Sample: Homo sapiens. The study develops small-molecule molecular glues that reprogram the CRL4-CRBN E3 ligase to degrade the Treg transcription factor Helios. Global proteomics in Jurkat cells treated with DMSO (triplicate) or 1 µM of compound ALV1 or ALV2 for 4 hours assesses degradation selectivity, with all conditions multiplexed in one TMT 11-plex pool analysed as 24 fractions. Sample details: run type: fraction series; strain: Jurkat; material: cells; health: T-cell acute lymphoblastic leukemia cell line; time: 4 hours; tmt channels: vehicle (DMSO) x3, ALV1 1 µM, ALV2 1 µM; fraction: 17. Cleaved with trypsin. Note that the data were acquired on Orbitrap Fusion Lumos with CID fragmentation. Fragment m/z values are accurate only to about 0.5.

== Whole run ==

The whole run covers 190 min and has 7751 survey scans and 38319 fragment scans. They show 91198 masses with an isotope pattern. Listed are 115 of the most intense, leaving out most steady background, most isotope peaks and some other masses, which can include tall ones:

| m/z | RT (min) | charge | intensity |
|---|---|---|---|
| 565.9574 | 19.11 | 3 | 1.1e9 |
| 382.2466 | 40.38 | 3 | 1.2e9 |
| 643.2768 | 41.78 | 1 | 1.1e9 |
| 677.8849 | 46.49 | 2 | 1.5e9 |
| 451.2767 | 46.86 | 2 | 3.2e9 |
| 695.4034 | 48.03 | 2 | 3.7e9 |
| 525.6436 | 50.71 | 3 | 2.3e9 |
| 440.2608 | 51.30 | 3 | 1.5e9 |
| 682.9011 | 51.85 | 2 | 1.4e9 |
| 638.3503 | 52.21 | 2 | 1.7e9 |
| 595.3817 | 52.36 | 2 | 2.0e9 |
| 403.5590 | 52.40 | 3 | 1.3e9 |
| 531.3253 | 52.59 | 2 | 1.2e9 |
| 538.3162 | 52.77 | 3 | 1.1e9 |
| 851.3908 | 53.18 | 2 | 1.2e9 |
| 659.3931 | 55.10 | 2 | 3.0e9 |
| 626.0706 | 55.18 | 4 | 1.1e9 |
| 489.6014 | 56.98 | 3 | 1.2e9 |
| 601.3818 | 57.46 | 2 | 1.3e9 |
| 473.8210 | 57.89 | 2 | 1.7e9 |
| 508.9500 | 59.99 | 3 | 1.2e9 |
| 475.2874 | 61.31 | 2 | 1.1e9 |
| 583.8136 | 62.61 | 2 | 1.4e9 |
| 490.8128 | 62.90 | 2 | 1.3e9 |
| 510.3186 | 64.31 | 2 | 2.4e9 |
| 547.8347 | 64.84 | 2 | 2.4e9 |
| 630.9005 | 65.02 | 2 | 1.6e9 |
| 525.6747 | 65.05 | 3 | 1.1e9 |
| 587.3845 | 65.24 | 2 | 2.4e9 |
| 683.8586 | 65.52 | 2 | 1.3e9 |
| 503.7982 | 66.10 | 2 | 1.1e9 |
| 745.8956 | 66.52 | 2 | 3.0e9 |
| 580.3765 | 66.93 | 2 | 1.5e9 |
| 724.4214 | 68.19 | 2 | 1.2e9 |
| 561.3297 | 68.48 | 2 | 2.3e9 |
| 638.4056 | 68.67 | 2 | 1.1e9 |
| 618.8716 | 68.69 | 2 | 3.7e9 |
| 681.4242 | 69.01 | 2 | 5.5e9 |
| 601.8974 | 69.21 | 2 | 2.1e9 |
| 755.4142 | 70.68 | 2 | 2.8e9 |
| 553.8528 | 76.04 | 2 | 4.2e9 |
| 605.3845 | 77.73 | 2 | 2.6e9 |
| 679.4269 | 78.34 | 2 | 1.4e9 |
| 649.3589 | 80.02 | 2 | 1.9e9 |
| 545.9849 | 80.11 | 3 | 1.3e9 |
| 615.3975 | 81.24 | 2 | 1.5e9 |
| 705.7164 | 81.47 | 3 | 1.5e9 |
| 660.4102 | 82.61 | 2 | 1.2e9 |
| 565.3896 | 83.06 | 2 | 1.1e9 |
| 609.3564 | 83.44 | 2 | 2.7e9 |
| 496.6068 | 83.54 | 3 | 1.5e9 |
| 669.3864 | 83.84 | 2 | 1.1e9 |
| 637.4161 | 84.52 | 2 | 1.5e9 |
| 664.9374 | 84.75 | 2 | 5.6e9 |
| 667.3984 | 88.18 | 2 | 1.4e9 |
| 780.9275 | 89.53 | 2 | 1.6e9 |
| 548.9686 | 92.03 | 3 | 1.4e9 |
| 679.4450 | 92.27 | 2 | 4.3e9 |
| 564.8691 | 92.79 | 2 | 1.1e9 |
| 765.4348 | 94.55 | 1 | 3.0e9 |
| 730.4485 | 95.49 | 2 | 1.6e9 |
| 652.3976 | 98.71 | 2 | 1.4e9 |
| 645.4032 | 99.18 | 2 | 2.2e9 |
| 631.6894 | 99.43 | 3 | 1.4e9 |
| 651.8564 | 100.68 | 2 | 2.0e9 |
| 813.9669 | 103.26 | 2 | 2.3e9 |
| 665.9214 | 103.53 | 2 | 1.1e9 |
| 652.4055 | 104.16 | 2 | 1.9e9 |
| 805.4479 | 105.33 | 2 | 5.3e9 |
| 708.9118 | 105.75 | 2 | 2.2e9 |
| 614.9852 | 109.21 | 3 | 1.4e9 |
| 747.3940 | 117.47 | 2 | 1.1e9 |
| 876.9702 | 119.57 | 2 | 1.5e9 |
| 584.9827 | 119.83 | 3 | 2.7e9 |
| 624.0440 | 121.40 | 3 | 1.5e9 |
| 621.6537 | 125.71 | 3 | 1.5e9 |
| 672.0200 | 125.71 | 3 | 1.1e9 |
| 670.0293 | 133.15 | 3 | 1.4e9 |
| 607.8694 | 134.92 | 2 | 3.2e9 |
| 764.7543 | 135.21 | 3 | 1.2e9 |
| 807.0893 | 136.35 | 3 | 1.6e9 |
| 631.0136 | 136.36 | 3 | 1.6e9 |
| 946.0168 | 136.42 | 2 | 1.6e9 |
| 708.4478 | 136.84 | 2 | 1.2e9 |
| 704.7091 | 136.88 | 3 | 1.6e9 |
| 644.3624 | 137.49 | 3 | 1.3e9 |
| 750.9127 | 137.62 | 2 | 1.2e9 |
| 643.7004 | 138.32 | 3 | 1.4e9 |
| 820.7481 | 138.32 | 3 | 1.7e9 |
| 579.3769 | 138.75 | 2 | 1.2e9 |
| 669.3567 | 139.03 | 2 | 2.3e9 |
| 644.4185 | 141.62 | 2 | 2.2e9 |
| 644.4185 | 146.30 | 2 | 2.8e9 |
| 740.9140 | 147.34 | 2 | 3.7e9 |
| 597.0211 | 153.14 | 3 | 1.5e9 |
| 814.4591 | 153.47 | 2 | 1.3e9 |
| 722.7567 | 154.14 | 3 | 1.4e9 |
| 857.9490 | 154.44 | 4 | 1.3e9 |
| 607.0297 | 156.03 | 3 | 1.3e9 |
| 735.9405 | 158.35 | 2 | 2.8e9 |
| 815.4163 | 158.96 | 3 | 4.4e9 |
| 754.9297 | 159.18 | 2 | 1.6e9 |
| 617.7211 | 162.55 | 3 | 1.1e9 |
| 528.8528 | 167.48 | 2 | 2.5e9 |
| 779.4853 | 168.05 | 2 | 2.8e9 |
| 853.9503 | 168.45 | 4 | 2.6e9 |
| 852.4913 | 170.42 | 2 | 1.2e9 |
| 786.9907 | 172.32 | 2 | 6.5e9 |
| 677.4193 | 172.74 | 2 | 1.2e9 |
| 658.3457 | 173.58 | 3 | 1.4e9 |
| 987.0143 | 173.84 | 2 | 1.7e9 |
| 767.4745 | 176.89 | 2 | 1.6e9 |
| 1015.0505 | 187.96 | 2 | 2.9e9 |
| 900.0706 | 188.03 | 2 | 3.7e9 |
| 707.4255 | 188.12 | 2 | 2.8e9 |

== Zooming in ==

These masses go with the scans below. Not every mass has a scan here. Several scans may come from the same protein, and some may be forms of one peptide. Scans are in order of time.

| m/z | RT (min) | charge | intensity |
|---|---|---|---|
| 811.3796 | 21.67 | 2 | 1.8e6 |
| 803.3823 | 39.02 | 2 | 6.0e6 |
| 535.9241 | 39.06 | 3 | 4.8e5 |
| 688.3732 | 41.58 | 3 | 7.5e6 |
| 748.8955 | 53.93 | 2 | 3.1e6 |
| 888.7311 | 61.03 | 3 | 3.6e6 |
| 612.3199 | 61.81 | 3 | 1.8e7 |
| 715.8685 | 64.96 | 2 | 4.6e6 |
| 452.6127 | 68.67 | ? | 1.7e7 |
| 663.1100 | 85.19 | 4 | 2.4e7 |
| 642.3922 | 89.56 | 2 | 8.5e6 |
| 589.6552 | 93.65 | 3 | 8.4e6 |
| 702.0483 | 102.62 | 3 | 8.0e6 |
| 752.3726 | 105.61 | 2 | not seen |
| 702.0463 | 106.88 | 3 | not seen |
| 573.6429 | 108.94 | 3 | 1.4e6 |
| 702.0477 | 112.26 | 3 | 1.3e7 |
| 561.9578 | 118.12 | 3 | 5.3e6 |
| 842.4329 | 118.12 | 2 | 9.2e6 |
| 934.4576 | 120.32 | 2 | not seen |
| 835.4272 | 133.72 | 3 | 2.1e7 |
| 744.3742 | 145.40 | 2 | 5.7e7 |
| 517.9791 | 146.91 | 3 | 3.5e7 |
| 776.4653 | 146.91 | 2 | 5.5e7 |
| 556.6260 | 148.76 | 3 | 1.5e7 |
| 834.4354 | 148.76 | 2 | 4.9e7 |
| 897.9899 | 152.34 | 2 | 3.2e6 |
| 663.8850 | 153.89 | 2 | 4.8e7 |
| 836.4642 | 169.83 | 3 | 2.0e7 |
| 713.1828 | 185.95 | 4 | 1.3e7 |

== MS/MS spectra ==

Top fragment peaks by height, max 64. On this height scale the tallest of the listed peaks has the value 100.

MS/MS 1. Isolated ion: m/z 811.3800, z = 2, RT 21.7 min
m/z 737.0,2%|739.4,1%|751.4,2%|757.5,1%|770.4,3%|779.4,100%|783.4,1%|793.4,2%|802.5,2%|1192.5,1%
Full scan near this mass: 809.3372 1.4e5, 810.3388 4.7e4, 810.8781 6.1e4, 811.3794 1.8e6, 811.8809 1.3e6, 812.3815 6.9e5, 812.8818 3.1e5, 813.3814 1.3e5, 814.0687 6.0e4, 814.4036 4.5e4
Suggested sequence: (tmt)-TVSGSC(cam)M(ox)STGFSR
Confidence in the match: tentative, 60%
Could also be: something else, tentative, 40%
Ions assigned: 802.5 = precursor-H2O(2+)

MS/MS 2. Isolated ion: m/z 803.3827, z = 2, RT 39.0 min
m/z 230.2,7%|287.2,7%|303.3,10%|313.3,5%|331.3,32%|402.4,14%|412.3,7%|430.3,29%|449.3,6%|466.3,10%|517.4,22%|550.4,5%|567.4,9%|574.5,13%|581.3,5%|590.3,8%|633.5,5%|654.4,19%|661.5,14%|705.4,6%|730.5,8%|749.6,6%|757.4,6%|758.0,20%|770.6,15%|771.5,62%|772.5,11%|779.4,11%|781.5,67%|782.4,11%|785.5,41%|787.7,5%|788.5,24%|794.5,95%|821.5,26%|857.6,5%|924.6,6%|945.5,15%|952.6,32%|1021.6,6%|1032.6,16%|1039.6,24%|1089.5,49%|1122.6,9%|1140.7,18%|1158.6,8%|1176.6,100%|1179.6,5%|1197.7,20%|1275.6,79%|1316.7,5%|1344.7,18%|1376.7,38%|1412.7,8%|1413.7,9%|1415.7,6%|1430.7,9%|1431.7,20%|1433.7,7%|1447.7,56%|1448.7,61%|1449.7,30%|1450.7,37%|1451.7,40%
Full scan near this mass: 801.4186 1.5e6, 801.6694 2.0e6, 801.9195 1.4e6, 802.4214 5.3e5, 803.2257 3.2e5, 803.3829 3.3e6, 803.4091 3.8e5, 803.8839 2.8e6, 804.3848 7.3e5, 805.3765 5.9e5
Suggested sequence: (tmt)-TVSGSC(cam)MSTGFSR
Confidence in the match: firm, 99%
Ions assigned: 1176.6 = y11, 794.5 = precursor-H2O(2+), 1275.6 = y12, 1089.5 = y10, 785.5 = y7, 331.3 = b1, 952.6 = b7, 430.3 = b2, 821.5 = b6, 1039.6 = b8, 517.4 = b3, 1197.7 = b10, 1431.7 = b12, 654.4 = y6, 1344.7 = b11, 1140.7 = b9, 1032.6 = y9, 945.5 = y8, 402.4 = a2, 661.5 = b5, 574.5 = b4, 303.3 = a1, 466.3 = y4, 567.4 = y5, 1413.7 = b12-H2O, 1122.6 = b9-H2O, 1158.6 = y11-H2O, 412.3 = b2-H2O, 1021.6 = b8-H2O, 924.6 = a7, 449.3 = y4-NH3, 550.4 = y5-NH3, 1316.7 = a11, 1179.6 = b10-H2O, 633.5 = a5

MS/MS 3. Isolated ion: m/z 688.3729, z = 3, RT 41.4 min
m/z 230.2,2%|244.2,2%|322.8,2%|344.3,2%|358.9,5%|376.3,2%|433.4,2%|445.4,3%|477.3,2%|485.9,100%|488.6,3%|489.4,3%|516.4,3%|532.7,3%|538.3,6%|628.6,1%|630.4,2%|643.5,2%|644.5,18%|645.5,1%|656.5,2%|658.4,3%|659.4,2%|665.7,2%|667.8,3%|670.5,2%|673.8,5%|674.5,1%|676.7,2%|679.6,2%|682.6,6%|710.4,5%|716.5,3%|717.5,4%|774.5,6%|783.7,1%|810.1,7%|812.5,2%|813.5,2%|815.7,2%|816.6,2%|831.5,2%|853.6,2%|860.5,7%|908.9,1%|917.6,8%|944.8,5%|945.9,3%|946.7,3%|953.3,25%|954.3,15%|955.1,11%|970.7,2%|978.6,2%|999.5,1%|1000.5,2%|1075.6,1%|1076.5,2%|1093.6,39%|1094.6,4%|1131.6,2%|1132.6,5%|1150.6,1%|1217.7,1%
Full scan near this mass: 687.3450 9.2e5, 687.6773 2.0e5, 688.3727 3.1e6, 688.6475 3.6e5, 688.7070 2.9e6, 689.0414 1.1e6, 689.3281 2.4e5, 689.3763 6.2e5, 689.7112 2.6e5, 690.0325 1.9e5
Suggested sequence: (tmt)-NTAGGSNFDGLRPNGK(tmt)
Confidence in the match: firm, 99%
Ions assigned: 485.9 = y7(2+), 1093.6 = b9, 644.5 = y4, 860.5 = y15(2+), 810.1 = y14(2+), 774.5 = y13(2+), 710.4 = b12(2+), 1094.6 = b9 isotope, 516.4 = b3, 445.4 = b2, 813.5 = b7-H2O, 970.7 = y7, 344.3 = b1, 376.3 = y1, 831.5 = b7, 630.4 = b5, 978.6 = b8, 645.5 = y4 isotope, 1150.6 = b10

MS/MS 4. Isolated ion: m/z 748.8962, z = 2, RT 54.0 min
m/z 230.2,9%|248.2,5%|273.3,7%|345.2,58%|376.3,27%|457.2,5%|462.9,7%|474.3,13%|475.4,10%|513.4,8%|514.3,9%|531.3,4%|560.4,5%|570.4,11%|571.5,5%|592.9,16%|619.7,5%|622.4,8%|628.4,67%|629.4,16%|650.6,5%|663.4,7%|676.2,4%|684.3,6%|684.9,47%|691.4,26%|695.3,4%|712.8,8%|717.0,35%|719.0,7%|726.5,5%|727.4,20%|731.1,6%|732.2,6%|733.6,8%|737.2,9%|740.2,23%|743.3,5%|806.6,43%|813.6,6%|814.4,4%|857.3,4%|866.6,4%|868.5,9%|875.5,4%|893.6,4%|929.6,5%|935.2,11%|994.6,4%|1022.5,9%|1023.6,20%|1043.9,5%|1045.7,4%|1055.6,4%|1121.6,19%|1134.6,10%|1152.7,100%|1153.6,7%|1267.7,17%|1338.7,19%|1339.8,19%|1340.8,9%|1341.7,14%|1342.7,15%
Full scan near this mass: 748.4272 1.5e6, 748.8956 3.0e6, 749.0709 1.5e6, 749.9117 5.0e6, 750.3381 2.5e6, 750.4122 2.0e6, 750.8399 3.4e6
Suggested sequence: (tmt)-N(deam)EGC(cam)PSFVK(tmt)
Confidence in the match: firm, 99%
Ions assigned: 1152.7 = y8, 345.2 = b1, 806.6 = y5, 376.3 = y1, 691.4 = b4, 740.2 = precursor-H2O(2+), 1023.6 = y7, 1121.6 = b8, 474.3 = b2, 1134.6 = y8-H2O, 475.4 = y2, 1022.5 = b7, 514.3 = b3-NH3, 513.4 = b3-H2O, 622.4 = y3, 663.4 = a4, 1153.6 = y8 isotope, 457.2 = b2-NH3, 994.6 = a7, 531.3 = b3, 875.5 = b6, 857.3 = b6-H2O

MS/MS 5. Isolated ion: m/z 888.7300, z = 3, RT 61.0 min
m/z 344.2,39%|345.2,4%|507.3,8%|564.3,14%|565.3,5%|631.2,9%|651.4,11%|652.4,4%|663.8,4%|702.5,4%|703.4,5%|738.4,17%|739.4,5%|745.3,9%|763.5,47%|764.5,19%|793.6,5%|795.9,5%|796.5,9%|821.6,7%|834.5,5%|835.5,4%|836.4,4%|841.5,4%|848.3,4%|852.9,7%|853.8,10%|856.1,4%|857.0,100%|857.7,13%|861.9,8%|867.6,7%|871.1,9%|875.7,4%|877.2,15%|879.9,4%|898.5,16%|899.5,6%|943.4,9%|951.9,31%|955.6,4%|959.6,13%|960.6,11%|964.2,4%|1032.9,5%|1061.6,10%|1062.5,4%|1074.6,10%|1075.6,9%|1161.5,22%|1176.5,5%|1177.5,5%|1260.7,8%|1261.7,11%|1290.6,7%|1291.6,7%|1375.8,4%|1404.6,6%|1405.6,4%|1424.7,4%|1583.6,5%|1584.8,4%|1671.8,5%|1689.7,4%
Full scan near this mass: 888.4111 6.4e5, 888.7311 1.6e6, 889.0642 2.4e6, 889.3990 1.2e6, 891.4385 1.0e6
Suggested sequence: (tmt)-NPPPQPVDWNNDYC(cam)SSGGM(ox)QR
Confidence in the match: firm, 99%
Ions assigned: 763.5 = b5, 344.2 = b1, 951.9 = y16(2+), 1161.5 = y20(2+), 764.5 = b5 isotope, 738.4 = y7, 898.5 = y8, 564.3 = y5, 959.6 = b7, 651.4 = y6, 1074.6 = b8, 1061.6 = y9, 745.3 = b11(2+) or b5-H2O, 1260.7 = b9, 507.3 = y4, 1290.6 = y11, 1404.6 = y12, 899.5 = y8 isotope, 739.4 = y7 isotope, 1176.5 = y10, 793.6 = b12-H2O(2+), 795.9 = y13(2+), 565.3 = y5 isotope, 1405.6 = y12 isotope, 652.4 = y6 isotope, 1062.5 = y9 isotope, 964.2 = b14(2+)

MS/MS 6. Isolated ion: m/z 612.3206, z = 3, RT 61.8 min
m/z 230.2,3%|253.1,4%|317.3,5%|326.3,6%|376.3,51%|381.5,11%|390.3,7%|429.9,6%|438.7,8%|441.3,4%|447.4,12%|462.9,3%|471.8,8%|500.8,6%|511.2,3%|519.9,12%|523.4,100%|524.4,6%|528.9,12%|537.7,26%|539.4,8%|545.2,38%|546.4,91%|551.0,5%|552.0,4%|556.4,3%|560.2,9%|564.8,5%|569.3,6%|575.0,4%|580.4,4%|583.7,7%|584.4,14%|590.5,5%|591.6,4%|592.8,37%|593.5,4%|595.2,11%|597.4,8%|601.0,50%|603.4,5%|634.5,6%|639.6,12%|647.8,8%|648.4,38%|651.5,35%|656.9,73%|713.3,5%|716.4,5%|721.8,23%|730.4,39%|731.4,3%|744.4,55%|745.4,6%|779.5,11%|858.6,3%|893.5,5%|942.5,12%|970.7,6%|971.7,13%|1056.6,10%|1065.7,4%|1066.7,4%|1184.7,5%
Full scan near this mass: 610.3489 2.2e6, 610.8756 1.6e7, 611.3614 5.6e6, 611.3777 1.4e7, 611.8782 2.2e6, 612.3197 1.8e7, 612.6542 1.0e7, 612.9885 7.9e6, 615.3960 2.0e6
Suggested sequence: SPHFFQPTNQQFK(tmt)
Confidence in the match: firm, 99%
Ions assigned: 523.4 = y2, 546.4 = y7(2+), 656.9 = b11(2+), 744.4 = b6, 376.3 = y1, 730.4 = b12(2+), 592.8 = b10(2+), 651.5 = y3, 447.4 = y5(2+), 528.9 = b9(2+), 519.9 = b9-H2O(2+), 942.5 = b8, 779.5 = y4, 1056.6 = b9, 647.8 = b11-H2O(2+), 471.8 = b8(2+), 390.3 = y4(2+), 634.5 = y3-NH3, 745.4 = b6 isotope, 524.4 = y2 isotope, 326.3 = y3(2+), 1184.7 = b10, 893.5 = y5, 441.3 = a4

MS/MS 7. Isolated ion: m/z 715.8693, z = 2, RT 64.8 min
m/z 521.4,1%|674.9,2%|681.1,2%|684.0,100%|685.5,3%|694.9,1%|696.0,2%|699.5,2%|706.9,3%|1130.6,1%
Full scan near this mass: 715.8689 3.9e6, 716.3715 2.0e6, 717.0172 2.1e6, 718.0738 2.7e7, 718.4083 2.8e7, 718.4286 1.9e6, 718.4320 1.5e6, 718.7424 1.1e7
Suggested sequence: (tmt)-ATFM(ox)VGSYGPR
Confidence in the match: tentative, 60%
Could also be: something else, tentative, 40%
Ions assigned: 706.9 = precursor-H2O(2+), 521.4 = a3

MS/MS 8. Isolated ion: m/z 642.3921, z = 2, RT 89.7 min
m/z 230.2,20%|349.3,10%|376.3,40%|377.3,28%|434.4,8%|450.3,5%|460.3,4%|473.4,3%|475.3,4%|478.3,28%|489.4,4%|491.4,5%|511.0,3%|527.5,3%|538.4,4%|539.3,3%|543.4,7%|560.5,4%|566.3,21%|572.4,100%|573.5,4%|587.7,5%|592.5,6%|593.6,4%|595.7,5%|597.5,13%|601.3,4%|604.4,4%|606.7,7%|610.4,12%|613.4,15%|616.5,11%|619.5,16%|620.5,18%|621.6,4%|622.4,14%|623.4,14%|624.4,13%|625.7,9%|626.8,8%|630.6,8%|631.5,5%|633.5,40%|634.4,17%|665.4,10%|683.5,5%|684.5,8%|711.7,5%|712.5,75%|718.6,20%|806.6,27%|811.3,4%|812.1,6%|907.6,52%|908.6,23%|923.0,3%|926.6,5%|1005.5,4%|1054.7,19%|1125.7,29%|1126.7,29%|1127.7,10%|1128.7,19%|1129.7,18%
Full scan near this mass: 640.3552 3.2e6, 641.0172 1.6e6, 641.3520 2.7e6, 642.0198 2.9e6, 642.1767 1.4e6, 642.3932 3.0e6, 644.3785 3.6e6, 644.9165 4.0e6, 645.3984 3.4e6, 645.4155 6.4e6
Suggested sequence: (tmt)-FTYAPVK(tmt)
Confidence in the match: good, 95%
Ions assigned: 572.4 = y3, 712.5 = b4, 907.6 = y6, 633.5 = precursor-H2O(2+), 376.3 = y1, 478.3 = b2, 377.3 = b1, 806.6 = y5, 908.6 = b6, 613.4 = a3, 623.4 = b3-H2O, 349.3 = a1, 684.5 = a4, 450.3 = a2, 475.3 = y2, 573.5 = y3 isotope, 460.3 = b2-H2O

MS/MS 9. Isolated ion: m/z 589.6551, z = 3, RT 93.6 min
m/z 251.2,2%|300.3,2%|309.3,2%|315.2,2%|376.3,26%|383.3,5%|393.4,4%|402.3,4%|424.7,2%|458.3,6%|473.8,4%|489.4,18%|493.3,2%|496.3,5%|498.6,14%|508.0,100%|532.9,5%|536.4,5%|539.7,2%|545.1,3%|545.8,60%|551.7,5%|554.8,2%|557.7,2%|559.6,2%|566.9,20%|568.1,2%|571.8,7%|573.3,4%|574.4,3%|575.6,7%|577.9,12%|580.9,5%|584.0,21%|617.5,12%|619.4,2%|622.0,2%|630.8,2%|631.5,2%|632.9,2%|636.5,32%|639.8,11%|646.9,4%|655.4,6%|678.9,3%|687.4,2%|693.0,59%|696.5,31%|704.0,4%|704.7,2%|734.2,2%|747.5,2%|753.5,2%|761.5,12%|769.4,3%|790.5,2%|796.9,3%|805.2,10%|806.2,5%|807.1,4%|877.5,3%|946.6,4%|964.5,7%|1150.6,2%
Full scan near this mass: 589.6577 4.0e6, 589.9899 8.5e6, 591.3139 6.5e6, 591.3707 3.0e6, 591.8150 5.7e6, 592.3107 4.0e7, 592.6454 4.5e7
Suggested sequence: (tmt)-YPEGNSSWQIK(tmt)
Confidence in the match: firm, 99%
Ions assigned: 696.5 = b10(2+), 376.3 = y1, 584.0 = precursor-H2O(3+), 566.9 = b8-H2O(2+), 489.4 = y2, 617.5 = y3, 639.8 = b9(2+) or y9(2+), 964.5 = b7, 473.8 = b7-H2O(2+), 946.6 = b7-H2O, 402.3 = y4(2+), 877.5 = b6, 1150.6 = b8, 790.5 = b5

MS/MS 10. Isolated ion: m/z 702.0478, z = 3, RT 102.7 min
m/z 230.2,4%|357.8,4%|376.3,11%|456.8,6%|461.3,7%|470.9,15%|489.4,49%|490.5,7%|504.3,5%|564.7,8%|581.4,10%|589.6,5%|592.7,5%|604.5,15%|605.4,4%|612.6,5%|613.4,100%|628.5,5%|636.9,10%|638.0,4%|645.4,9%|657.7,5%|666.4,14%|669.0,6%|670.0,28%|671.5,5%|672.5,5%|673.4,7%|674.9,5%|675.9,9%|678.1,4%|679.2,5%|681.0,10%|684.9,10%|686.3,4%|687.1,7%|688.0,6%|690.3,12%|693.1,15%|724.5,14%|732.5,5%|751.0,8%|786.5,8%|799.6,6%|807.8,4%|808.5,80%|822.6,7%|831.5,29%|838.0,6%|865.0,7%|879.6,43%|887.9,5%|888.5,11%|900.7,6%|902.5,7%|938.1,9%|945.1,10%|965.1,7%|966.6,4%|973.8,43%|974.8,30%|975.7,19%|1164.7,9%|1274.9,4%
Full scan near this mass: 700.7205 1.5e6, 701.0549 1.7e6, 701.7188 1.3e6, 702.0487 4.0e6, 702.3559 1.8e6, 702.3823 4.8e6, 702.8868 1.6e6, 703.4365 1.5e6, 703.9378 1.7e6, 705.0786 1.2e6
Suggested sequence: (tmt)-AC(cam)PRPEGLN(deam)FQDLK(tmt)
Confidence in the match: good, 95%
Ions assigned: 613.4 = b9(2+), 808.5 = b12(2+), 489.4 = y2, 879.6 = y5, 470.9 = b6(2+), 604.5 = y3, 376.3 = y1, 1164.7 = y8, 751.0 = b11(2+), 490.5 = y2 isotope, 902.5 = y13(2+), 822.6 = y12(2+), 461.3 = b2, 865.0 = b13(2+), 732.5 = y4, 605.4 = y3 isotope

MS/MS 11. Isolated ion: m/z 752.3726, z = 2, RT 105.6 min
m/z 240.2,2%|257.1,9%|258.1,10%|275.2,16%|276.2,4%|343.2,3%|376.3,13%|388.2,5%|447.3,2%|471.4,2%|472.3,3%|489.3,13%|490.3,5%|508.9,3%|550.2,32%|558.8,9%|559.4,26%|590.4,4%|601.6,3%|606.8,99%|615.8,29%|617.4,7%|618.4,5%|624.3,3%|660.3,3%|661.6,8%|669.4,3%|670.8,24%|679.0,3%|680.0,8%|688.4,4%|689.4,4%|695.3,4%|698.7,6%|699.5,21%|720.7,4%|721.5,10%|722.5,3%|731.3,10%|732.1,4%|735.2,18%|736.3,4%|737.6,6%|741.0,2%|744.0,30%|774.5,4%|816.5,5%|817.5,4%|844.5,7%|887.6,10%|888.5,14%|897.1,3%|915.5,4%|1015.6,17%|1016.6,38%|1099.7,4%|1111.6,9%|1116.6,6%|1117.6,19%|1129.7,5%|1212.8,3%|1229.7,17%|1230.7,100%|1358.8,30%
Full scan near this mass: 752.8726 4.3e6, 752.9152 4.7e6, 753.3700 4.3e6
Suggested sequence: (tmt)-YEM(ox)FAQTLQQ
Confidence in the match: firm, 99%
Ions assigned: 1229.7 = b8, 1015.6 = b6, 275.2 = y2, 489.3 = y4, 887.6 = b5, 258.1 = y2-NH3, 1111.6 = y9, 617.4 = y5, 1116.6 = b7, 490.3 = y4 isotope, 388.2 = y3, 816.5 = b4, 1099.7 = b7-NH3, 688.4 = y6, 1212.8 = b8-NH3, 472.3 = y4-NH3, 669.4 = b3, 471.4 = y4-H2O

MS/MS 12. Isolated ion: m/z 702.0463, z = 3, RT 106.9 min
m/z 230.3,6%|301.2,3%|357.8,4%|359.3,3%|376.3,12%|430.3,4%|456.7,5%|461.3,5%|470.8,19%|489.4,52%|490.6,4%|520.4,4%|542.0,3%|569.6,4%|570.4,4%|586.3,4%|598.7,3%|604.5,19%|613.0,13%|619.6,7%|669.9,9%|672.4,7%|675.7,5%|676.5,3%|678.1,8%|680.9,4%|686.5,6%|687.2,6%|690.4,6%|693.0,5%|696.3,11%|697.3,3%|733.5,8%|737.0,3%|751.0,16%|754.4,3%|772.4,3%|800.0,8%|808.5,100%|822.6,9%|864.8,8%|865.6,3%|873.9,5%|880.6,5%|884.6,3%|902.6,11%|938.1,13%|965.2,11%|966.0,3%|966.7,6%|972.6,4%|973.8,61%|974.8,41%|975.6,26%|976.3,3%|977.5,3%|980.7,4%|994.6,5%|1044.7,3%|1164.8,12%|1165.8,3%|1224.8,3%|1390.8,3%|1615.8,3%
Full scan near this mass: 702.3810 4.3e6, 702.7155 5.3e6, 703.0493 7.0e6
Same precursor as scan 10, but 4 min later. A modification may sit on another residue here, which would move the fragments between the two sites. Shared peaks include scan 10's b11(2+), b12(2+), y1, y2, y3, y8, y12(2+) and y13(2+).
Suggested sequence: (tmt)-AC(cam)PRPEGLNFQ(deam)DLK(tmt)
Confidence in the match: firm, 99%
Ions assigned: 808.5 = b12(2+), 489.4 = y2, 470.8 = b6(2+), 604.5 = y3, 751.0 = b11(2+), 613.0 = b9(2+), 1164.8 = y8, 376.3 = y1, 902.6 = y13(2+), 822.6 = y12(2+), 733.5 = y4, 880.6 = y5, 994.6 = y6, 461.3 = b2, 357.8 = b4(2+), 490.6 = y2 isotope, 359.3 = y1-NH3, 1615.8 = b12, 1390.8 = y10, 301.2 = b1, 977.5 = y6-NH3, 1165.8 = y8 isotope, 1224.8 = b9

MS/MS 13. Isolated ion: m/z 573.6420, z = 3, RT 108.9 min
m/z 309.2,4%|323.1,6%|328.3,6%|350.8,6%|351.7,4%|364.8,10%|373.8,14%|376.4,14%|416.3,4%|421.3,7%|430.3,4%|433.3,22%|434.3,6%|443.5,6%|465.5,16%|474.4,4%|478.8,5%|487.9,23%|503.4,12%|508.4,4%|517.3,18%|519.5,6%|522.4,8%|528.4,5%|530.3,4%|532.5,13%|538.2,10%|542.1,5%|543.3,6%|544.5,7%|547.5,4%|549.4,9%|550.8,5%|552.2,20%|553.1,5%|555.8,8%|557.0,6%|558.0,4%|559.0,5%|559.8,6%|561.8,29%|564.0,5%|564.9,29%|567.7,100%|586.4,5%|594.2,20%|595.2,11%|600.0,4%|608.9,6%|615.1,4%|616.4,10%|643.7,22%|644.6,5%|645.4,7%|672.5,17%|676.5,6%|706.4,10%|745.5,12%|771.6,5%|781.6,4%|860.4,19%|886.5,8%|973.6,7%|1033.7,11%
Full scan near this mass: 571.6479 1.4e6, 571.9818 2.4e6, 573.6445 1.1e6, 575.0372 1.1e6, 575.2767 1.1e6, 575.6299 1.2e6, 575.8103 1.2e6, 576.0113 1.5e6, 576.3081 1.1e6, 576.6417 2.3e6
Suggested sequence: (tmt)-MFHTLDELQTVR
Confidence in the match: firm, 99%
Ions assigned: 567.7 = precursor-H2O(3+), 552.2 = b7(2+), 860.4 = y7, 745.5 = y6, 503.4 = y4, 538.2 = y9(2+), 616.4 = y5, 645.4 = b3, 973.6 = y8, 608.9 = b8(2+), 508.4 = b2

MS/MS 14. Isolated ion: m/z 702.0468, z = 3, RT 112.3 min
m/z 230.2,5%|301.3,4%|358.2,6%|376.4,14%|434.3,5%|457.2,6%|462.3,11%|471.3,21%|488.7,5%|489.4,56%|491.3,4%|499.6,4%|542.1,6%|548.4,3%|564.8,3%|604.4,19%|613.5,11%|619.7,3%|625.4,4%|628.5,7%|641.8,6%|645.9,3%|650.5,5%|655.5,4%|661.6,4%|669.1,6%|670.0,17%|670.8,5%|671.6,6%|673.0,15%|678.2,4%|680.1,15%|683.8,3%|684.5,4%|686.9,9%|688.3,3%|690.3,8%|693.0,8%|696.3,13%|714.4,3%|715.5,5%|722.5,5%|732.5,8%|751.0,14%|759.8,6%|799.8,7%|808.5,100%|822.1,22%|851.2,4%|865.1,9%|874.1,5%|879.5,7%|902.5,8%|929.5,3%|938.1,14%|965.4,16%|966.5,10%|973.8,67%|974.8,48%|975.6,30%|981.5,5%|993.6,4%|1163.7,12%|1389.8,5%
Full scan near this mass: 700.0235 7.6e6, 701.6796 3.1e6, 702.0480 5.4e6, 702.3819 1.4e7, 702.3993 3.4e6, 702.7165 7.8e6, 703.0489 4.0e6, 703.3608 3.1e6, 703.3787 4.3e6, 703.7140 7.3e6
Suggested sequence: unknown

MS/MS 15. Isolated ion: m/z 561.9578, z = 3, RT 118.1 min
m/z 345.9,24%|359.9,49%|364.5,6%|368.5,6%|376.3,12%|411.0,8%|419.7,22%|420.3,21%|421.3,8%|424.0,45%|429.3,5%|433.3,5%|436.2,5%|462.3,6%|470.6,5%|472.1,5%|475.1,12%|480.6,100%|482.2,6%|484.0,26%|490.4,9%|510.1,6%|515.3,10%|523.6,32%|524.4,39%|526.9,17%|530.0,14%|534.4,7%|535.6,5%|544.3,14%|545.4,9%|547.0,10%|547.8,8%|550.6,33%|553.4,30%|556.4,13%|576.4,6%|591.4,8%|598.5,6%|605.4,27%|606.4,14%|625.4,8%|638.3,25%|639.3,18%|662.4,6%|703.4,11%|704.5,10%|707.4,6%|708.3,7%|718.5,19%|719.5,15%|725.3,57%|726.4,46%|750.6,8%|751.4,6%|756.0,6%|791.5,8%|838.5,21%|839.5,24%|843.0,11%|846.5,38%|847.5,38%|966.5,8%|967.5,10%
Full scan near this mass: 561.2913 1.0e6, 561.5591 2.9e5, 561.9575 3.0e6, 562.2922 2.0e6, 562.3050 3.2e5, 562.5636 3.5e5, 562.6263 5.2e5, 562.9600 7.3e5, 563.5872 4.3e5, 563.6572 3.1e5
Suggested sequence: (tmt)-LM(ox)DLQLSDSNFR
Confidence in the match: firm, 99%
Ions assigned: 480.6 = b6(2+), 725.3 = y6, 359.9 = b4(2+), 424.0 = b5(2+), 846.5 = b5, 605.4 = b3, 484.0 = y8(2+), 638.3 = y5, 419.7 = y7(2+), 838.5 = y7, 718.5 = b4, 606.4 = b3 isotope, 490.4 = b2, 966.5 = y8, 662.4 = y11-H2O(2+), 462.3 = a2, 707.4 = y6-H2O, 436.2 = y3

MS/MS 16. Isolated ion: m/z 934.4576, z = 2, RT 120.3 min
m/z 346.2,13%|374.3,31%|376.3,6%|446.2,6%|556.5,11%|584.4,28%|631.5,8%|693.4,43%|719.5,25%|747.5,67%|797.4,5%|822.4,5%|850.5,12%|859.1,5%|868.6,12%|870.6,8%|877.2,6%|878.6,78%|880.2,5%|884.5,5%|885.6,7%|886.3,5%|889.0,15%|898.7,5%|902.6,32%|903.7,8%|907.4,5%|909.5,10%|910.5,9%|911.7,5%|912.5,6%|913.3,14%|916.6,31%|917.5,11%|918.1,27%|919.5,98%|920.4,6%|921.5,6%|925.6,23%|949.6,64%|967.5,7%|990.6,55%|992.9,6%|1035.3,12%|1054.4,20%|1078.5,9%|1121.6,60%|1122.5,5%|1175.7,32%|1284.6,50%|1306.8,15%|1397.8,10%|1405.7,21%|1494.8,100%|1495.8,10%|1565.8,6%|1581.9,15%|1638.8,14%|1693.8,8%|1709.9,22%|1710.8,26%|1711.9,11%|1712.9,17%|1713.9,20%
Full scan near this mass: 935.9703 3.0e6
Suggested sequence: (tmt)-GSPLYMAPEMVC(cam)QR
Confidence in the match: firm, 99%
Ions assigned: 1494.8 = y12, 919.5 = y7, 878.6 = b6, 747.5 = b5, 949.6 = b7, 1121.6 = y9, 990.6 = y8, 1284.6 = y10, 693.4 = y5, 1175.7 = b9, 374.3 = b2, 584.4 = b4, 719.5 = a5, 925.6 = precursor-H2O(2+), 1405.7 = b11, 1581.9 = y13, 1306.8 = b10, 346.2 = a2, 850.5 = a6, 556.5 = a4, 1397.8 = y11, 1495.8 = y12 isotope, 1693.8 = b13, 921.5 = a7, 920.4 = y7 isotope, 446.2 = y3-NH3, 1565.8 = b12, 822.4 = y6, 1122.5 = y9 isotope

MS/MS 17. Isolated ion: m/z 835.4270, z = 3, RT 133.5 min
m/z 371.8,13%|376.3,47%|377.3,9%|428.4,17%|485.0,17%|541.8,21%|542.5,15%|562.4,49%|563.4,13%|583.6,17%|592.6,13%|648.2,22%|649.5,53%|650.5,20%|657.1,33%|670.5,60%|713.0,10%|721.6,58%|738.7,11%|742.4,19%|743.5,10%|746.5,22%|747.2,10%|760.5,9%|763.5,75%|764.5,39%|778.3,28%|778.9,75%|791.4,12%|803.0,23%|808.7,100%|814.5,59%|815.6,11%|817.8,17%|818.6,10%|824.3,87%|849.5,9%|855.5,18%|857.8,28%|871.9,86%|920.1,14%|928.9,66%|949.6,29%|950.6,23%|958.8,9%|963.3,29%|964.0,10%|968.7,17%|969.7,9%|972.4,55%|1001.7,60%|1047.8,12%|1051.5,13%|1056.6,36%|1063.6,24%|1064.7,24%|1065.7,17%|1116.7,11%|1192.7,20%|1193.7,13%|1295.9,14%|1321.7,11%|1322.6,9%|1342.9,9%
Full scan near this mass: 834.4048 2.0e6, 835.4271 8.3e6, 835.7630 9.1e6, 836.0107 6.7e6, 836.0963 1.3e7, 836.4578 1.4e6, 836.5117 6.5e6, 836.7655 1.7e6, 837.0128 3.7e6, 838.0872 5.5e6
Suggested sequence: (tmt)-M(ox)VEHILNTEENWNSWK(tmt)
Confidence in the match: firm, 99%
Ions assigned: 871.9 = b12(2+), 763.5 = y4, 928.9 = b13(2+), 721.6 = b10(2+), 972.4 = b14(2+), 649.5 = y3, 562.4 = y2, 376.3 = y1, 764.5 = y4 isotope, 657.1 = b9(2+), 963.3 = b14-H2O(2+), 949.6 = y5, 778.3 = b11(2+), 1063.6 = y6, 746.5 = y4-NH3, 541.8 = b7(2+), 650.5 = y3 isotope, 1192.7 = y7, 742.4 = b4, 855.5 = b5, 485.0 = b6(2+), 583.6 = b8-H2O(2+), 428.4 = b5(2+), 968.7 = b6, 1193.7 = y7 isotope, 592.6 = b8(2+), 371.8 = b4(2+), 563.4 = y2 isotope, 1321.7 = y8, 743.5 = b4 isotope, 1322.6 = y8 isotope, 969.7 = b6 isotope

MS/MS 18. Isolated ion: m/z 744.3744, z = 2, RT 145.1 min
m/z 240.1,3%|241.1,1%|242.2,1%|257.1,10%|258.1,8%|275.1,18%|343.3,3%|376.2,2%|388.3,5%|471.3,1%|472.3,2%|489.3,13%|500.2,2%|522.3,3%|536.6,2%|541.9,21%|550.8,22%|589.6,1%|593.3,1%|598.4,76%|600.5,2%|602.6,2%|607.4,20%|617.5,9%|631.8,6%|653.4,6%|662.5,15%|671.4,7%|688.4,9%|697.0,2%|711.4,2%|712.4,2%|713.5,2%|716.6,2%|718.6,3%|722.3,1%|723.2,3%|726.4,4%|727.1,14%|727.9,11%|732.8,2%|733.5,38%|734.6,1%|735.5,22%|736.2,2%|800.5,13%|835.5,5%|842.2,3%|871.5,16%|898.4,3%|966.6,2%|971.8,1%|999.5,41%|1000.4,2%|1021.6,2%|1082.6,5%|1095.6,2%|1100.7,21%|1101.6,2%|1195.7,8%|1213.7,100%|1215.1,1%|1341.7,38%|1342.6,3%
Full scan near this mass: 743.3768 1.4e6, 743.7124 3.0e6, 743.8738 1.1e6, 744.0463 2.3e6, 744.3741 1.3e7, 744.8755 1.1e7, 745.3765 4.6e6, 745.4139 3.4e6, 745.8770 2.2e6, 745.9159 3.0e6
Compared with scan 11, the neutral mass is about 16.00 Da lighter. The peaks in common include scan 11's y2, y3, y4, y5 and y6. Moved by the same mass: scan 11's b3 to 653.4, b4 to 800.5, b5 to 871.5, b6 to 999.5, b7 to 1100.7.
Suggested sequence: (tmt)-YEMFAQTLQQ
Confidence in the match: firm, 99%
Ions assigned: 1213.7 = b8, 999.5 = b6, 1341.7 = b9, 735.5 = precursor-H2O(2+), 1100.7 = b7, 275.1 = y2, 871.5 = b5, 800.5 = b4, 489.3 = y4, 257.1 = y2-H2O, 617.5 = y5, 688.4 = y6, 1195.7 = b8-H2O, 671.4 = y6-NH3, 653.4 = b3, 1082.6 = b7-H2O, 388.3 = y3, 835.5 = y7, 1342.6 = b9 isotope, 522.3 = b2, 966.6 = y8, 1095.6 = y9, 472.3 = y4-NH3, 1000.4 = b6 isotope, 1101.6 = b7 isotope

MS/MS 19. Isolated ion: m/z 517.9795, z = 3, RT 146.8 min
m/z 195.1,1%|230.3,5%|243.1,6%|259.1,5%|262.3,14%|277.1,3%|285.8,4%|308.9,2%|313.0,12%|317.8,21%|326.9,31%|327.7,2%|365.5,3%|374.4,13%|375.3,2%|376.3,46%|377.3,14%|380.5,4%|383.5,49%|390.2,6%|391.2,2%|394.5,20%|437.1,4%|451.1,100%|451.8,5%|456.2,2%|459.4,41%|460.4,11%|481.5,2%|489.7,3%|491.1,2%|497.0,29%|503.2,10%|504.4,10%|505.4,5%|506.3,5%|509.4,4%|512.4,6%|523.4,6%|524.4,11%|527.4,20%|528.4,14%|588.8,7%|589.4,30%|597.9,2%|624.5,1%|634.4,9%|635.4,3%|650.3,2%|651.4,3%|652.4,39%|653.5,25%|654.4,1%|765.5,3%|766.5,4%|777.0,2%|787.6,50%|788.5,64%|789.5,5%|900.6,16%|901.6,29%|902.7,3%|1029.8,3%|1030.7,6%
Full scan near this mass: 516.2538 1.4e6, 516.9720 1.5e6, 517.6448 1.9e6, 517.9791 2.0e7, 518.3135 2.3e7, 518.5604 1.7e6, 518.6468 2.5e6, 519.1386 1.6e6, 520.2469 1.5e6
Suggested sequence: (tmt)-ILAPYLEM(ox)K(tmt)
Confidence in the match: firm, 99%
Ions assigned: 451.1 = b6(2+), 787.6 = b5, 383.5 = y4(2+), 376.3 = y1, 652.4 = y3, 326.9 = y3(2+), 527.4 = b3, 394.5 = b5(2+), 900.6 = b6, 262.3 = y2(2+), 377.3 = y1 isotope, 374.4 = y4-H2O(2+), 313.0 = b4(2+), 504.4 = y6-H2O(2+), 634.4 = y3-H2O, 588.8 = b8(2+), 523.4 = y2, 509.4 = b3-H2O, 765.5 = y4, 1029.8 = b7, 624.5 = b4

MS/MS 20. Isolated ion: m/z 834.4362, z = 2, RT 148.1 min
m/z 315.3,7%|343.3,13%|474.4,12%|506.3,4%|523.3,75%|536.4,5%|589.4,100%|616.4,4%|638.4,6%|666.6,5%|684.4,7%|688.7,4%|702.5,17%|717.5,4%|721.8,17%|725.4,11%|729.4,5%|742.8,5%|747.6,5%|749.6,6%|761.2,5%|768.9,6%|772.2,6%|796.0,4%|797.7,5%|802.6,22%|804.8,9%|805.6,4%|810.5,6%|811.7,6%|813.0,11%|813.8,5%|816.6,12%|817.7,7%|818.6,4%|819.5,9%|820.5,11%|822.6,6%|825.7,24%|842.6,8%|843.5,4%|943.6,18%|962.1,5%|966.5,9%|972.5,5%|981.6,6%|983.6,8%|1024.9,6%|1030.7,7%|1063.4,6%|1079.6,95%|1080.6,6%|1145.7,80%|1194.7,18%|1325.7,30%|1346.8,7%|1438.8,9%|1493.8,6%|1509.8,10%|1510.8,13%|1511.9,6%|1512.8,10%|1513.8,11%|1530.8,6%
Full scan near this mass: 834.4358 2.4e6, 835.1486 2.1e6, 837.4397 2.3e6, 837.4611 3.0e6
Compared with scan 15, the neutral mass is about 15.99 Da lighter. Recurring here: scan 15's y5, y6 and y8. Shifted by that mass: scan 15's b2 to 474.4, b3 to 589.4, b4 to 702.5.
Suggested sequence: (tmt)-LMDLQLSDSNFR
Confidence in the match: firm, 99%
Ions assigned: 589.4 = b3, 1079.6 = y9, 1145.7 = b8, 523.3 = y4, 1325.7 = y11, 825.7 = precursor-H2O(2+), 802.6 = a5, 1194.7 = y10, 943.6 = b6, 702.5 = b4, 343.3 = b1, 474.4 = b2, 820.5 = y7-H2O, 725.4 = y6, 966.5 = y8, 1346.8 = b10, 684.4 = b4-H2O, 315.3 = a1, 1030.7 = b7, 1080.6 = y9 isotope, 1493.8 = b11, 638.4 = y5, 506.3 = y4-NH3

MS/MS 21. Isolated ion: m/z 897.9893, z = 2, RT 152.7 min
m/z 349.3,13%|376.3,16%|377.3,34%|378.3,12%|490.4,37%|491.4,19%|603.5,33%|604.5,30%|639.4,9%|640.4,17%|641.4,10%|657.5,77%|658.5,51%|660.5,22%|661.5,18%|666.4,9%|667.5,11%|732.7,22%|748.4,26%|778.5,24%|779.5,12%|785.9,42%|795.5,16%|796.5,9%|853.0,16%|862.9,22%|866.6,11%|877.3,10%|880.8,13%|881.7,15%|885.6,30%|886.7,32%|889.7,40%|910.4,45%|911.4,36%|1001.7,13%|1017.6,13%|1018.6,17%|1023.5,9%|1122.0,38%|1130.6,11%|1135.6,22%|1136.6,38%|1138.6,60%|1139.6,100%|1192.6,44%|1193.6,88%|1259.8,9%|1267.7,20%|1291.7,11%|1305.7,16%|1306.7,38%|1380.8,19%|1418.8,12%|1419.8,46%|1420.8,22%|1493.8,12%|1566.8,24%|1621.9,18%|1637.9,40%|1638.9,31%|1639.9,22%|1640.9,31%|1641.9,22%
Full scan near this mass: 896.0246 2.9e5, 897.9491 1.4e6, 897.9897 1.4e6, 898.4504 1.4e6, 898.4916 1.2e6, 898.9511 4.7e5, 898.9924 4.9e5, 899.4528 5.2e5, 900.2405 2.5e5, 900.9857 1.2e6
Suggested sequence: (tmt)-FLLGPMEGSEEK(tmt)
Confidence in the match: firm, 99%
Ions assigned: 1419.8 = b11, 1192.6 = y9, 490.4 = b2, 377.3 = b1, 603.5 = b3, 778.5 = y5, 1135.6 = y8, 1420.8 = b11 isotope, 660.5 = b4, 1305.7 = y10, 376.3 = y1, 1017.6 = b7, 349.3 = a1, 378.3 = b1 isotope, 779.5 = y5 isotope, 1418.8 = y11

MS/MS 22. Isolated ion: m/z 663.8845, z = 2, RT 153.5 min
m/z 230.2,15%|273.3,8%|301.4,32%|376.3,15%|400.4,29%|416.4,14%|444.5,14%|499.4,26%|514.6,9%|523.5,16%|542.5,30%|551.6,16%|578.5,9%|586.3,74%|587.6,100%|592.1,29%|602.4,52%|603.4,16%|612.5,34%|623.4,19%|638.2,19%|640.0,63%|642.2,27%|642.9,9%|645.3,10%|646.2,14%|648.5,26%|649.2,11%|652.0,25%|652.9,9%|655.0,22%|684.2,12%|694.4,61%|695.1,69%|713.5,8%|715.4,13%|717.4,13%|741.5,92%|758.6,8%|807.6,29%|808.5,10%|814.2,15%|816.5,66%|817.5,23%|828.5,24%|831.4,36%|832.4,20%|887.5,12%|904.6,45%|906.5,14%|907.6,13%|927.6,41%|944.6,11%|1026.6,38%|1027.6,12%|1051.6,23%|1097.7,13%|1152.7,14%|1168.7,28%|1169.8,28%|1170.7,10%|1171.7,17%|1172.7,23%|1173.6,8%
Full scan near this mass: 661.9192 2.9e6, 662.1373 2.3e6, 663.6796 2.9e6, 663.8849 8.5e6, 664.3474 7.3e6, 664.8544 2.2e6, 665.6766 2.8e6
Suggested sequence: (tmt)-AVVLEYFTR
Confidence in the match: firm, 99%
Ions assigned: 741.5 = b5, 586.3 = y4, 904.6 = b6, 927.6 = y7, 1026.6 = y8, 612.5 = b4, 301.4 = b1, 400.4 = b2, 499.4 = b3, 828.5 = y6, 1051.6 = b7, 655.0 = precursor-H2O(2+), 1152.7 = b8, 715.4 = y5, 1027.6 = y8 isotope, 273.3 = a1, 713.5 = a5

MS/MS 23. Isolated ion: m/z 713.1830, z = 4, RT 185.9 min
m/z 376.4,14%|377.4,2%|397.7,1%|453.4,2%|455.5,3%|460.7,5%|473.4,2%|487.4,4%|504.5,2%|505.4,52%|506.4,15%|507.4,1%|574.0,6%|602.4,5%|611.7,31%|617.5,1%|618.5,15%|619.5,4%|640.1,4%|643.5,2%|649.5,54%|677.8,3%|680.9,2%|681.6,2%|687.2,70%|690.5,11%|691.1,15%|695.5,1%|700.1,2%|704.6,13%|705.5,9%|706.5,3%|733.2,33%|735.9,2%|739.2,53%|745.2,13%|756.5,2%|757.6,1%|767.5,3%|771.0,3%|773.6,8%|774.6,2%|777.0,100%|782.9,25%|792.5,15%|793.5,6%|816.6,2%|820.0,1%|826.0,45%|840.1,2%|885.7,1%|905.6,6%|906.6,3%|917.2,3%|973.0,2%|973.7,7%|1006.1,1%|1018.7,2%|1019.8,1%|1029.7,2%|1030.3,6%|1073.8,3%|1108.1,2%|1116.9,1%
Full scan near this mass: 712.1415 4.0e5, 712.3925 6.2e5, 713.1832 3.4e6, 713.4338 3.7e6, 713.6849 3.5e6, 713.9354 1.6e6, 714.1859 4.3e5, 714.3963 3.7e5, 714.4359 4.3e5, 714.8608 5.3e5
Suggested sequence: (tmt)-NISHLDLK(tmt)PQNILLSSLEK(tmt)
Confidence in the match: firm, 99%
Ions assigned: 687.2 = b14(3+) or y10(2+), 649.5 = b13(3+), 739.2 = b9(2+), 505.4 = y2, 826.0 = b18(3+), 611.7 = b12(3+), 782.9 = b17(3+), 506.4 = y2 isotope, 792.5 = y5, 618.5 = y3, 376.4 = y1, 745.2 = b16(3+), 690.5 = b8(2+), 705.5 = y4, 793.5 = y5 isotope, 905.6 = y6, 487.4 = y2-H2O, 619.5 = y3 isotope, 706.5 = y4 isotope, 455.5 = b6(2+), 906.6 = y6 isotope, 377.4 = y1 isotope, 1029.7 = b14(2+)

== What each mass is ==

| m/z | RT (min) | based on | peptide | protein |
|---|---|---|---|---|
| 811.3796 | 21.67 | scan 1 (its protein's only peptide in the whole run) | (tmt)-TVSGSC(cam)M(ox)STGFSR (uncertain) | ABRAXAS1, if the peptide is right (rests on one peptide) |
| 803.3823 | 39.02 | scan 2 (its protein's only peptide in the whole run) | (tmt)-TVSGSC(cam)MSTGFSR | ABRAXAS1 (rests on one peptide) |
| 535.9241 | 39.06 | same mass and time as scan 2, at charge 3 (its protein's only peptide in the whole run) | (tmt)-TVSGSC(cam)MSTGFSR | ABRAXAS1 (rests on one peptide) |
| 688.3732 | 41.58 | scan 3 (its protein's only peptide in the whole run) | (tmt)-NTAGGSNFDGLRPNGK(tmt) | INPP5B (rests on one peptide) |
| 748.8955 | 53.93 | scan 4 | (tmt)-N(deam)EGC(cam)PSFVK(tmt) | THOC1 |
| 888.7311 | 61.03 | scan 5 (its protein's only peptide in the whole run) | (tmt)-NPPPQPVDWNNDYC(cam)SSGGM(ox)QR | TOX (rests on one peptide) |
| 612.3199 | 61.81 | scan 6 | SPHFFQPTNQQFK(tmt) | THOC1 |
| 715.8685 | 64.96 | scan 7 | (tmt)-ATFM(ox)VGSYGPR (uncertain) | ARHGDIB, if the peptide is right |
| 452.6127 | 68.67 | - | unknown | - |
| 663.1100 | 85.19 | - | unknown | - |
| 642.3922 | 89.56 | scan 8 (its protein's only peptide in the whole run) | (tmt)-FTYAPVK(tmt) | ST3GAL2 (rests on one peptide) |
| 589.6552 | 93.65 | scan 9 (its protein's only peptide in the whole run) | (tmt)-YPEGNSSWQIK(tmt) | FBXO30 (rests on one peptide) |
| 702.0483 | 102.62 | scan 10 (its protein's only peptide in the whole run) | (tmt)-AC(cam)PRPEGLN(deam)FQDLK(tmt) | RPA2 (rests on one peptide) |
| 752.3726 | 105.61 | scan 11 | (tmt)-YEM(ox)FAQTLQQ | VCP |
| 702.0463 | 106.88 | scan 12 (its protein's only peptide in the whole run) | (tmt)-AC(cam)PRPEGLNFQ(deam)DLK(tmt) | RPA2 (rests on one peptide) |
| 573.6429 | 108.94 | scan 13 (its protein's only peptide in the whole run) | (tmt)-MFHTLDELQTVR | LRRC46 (rests on one peptide) |
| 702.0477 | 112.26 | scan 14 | unknown | - |
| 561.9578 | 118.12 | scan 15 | (tmt)-LM(ox)DLQLSDSNFR | THOC1 |
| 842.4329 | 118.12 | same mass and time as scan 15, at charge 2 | (tmt)-LM(ox)DLQLSDSNFR | THOC1 |
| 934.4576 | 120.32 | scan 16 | (tmt)-GSPLYMAPEMVC(cam)QR | ULK3 |
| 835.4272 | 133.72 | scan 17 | (tmt)-M(ox)VEHILNTEENWNSWK(tmt) | THOC1 |
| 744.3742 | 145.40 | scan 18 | (tmt)-YEMFAQTLQQ | VCP |
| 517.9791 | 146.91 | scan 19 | (tmt)-ILAPYLEM(ox)K(tmt) | THOC1 |
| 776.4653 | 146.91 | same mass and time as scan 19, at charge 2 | (tmt)-ILAPYLEM(ox)K(tmt) | THOC1 |
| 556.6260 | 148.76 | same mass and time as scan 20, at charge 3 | (tmt)-LMDLQLSDSNFR | THOC1 |
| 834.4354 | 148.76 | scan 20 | (tmt)-LMDLQLSDSNFR | THOC1 |
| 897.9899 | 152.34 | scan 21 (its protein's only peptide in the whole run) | (tmt)-FLLGPMEGSEEK(tmt) | TRUB2 (rests on one peptide) |
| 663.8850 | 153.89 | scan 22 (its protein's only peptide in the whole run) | (tmt)-AVVLEYFTR | POP4 (rests on one peptide) |
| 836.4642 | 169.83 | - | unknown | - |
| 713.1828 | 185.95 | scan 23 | (tmt)-NISHLDLK(tmt)PQNILLSSLEK(tmt) | ULK3 |

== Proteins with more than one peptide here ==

- Scans 4, 6, 15, 17, 19 and 20: 5 peptides of THO complex subunit 1 (THOC1, Q96FV9). These scans cover residues 307-318, 377-401, 504-516 and 587-595 of its 657 residues.
- Scans 16 and 23: 2 peptides of Serine/threonine-protein kinase ULK3 (ULK3, Q6PHR2). These scans cover residues 132-150 and 175-188 of its 472 residues.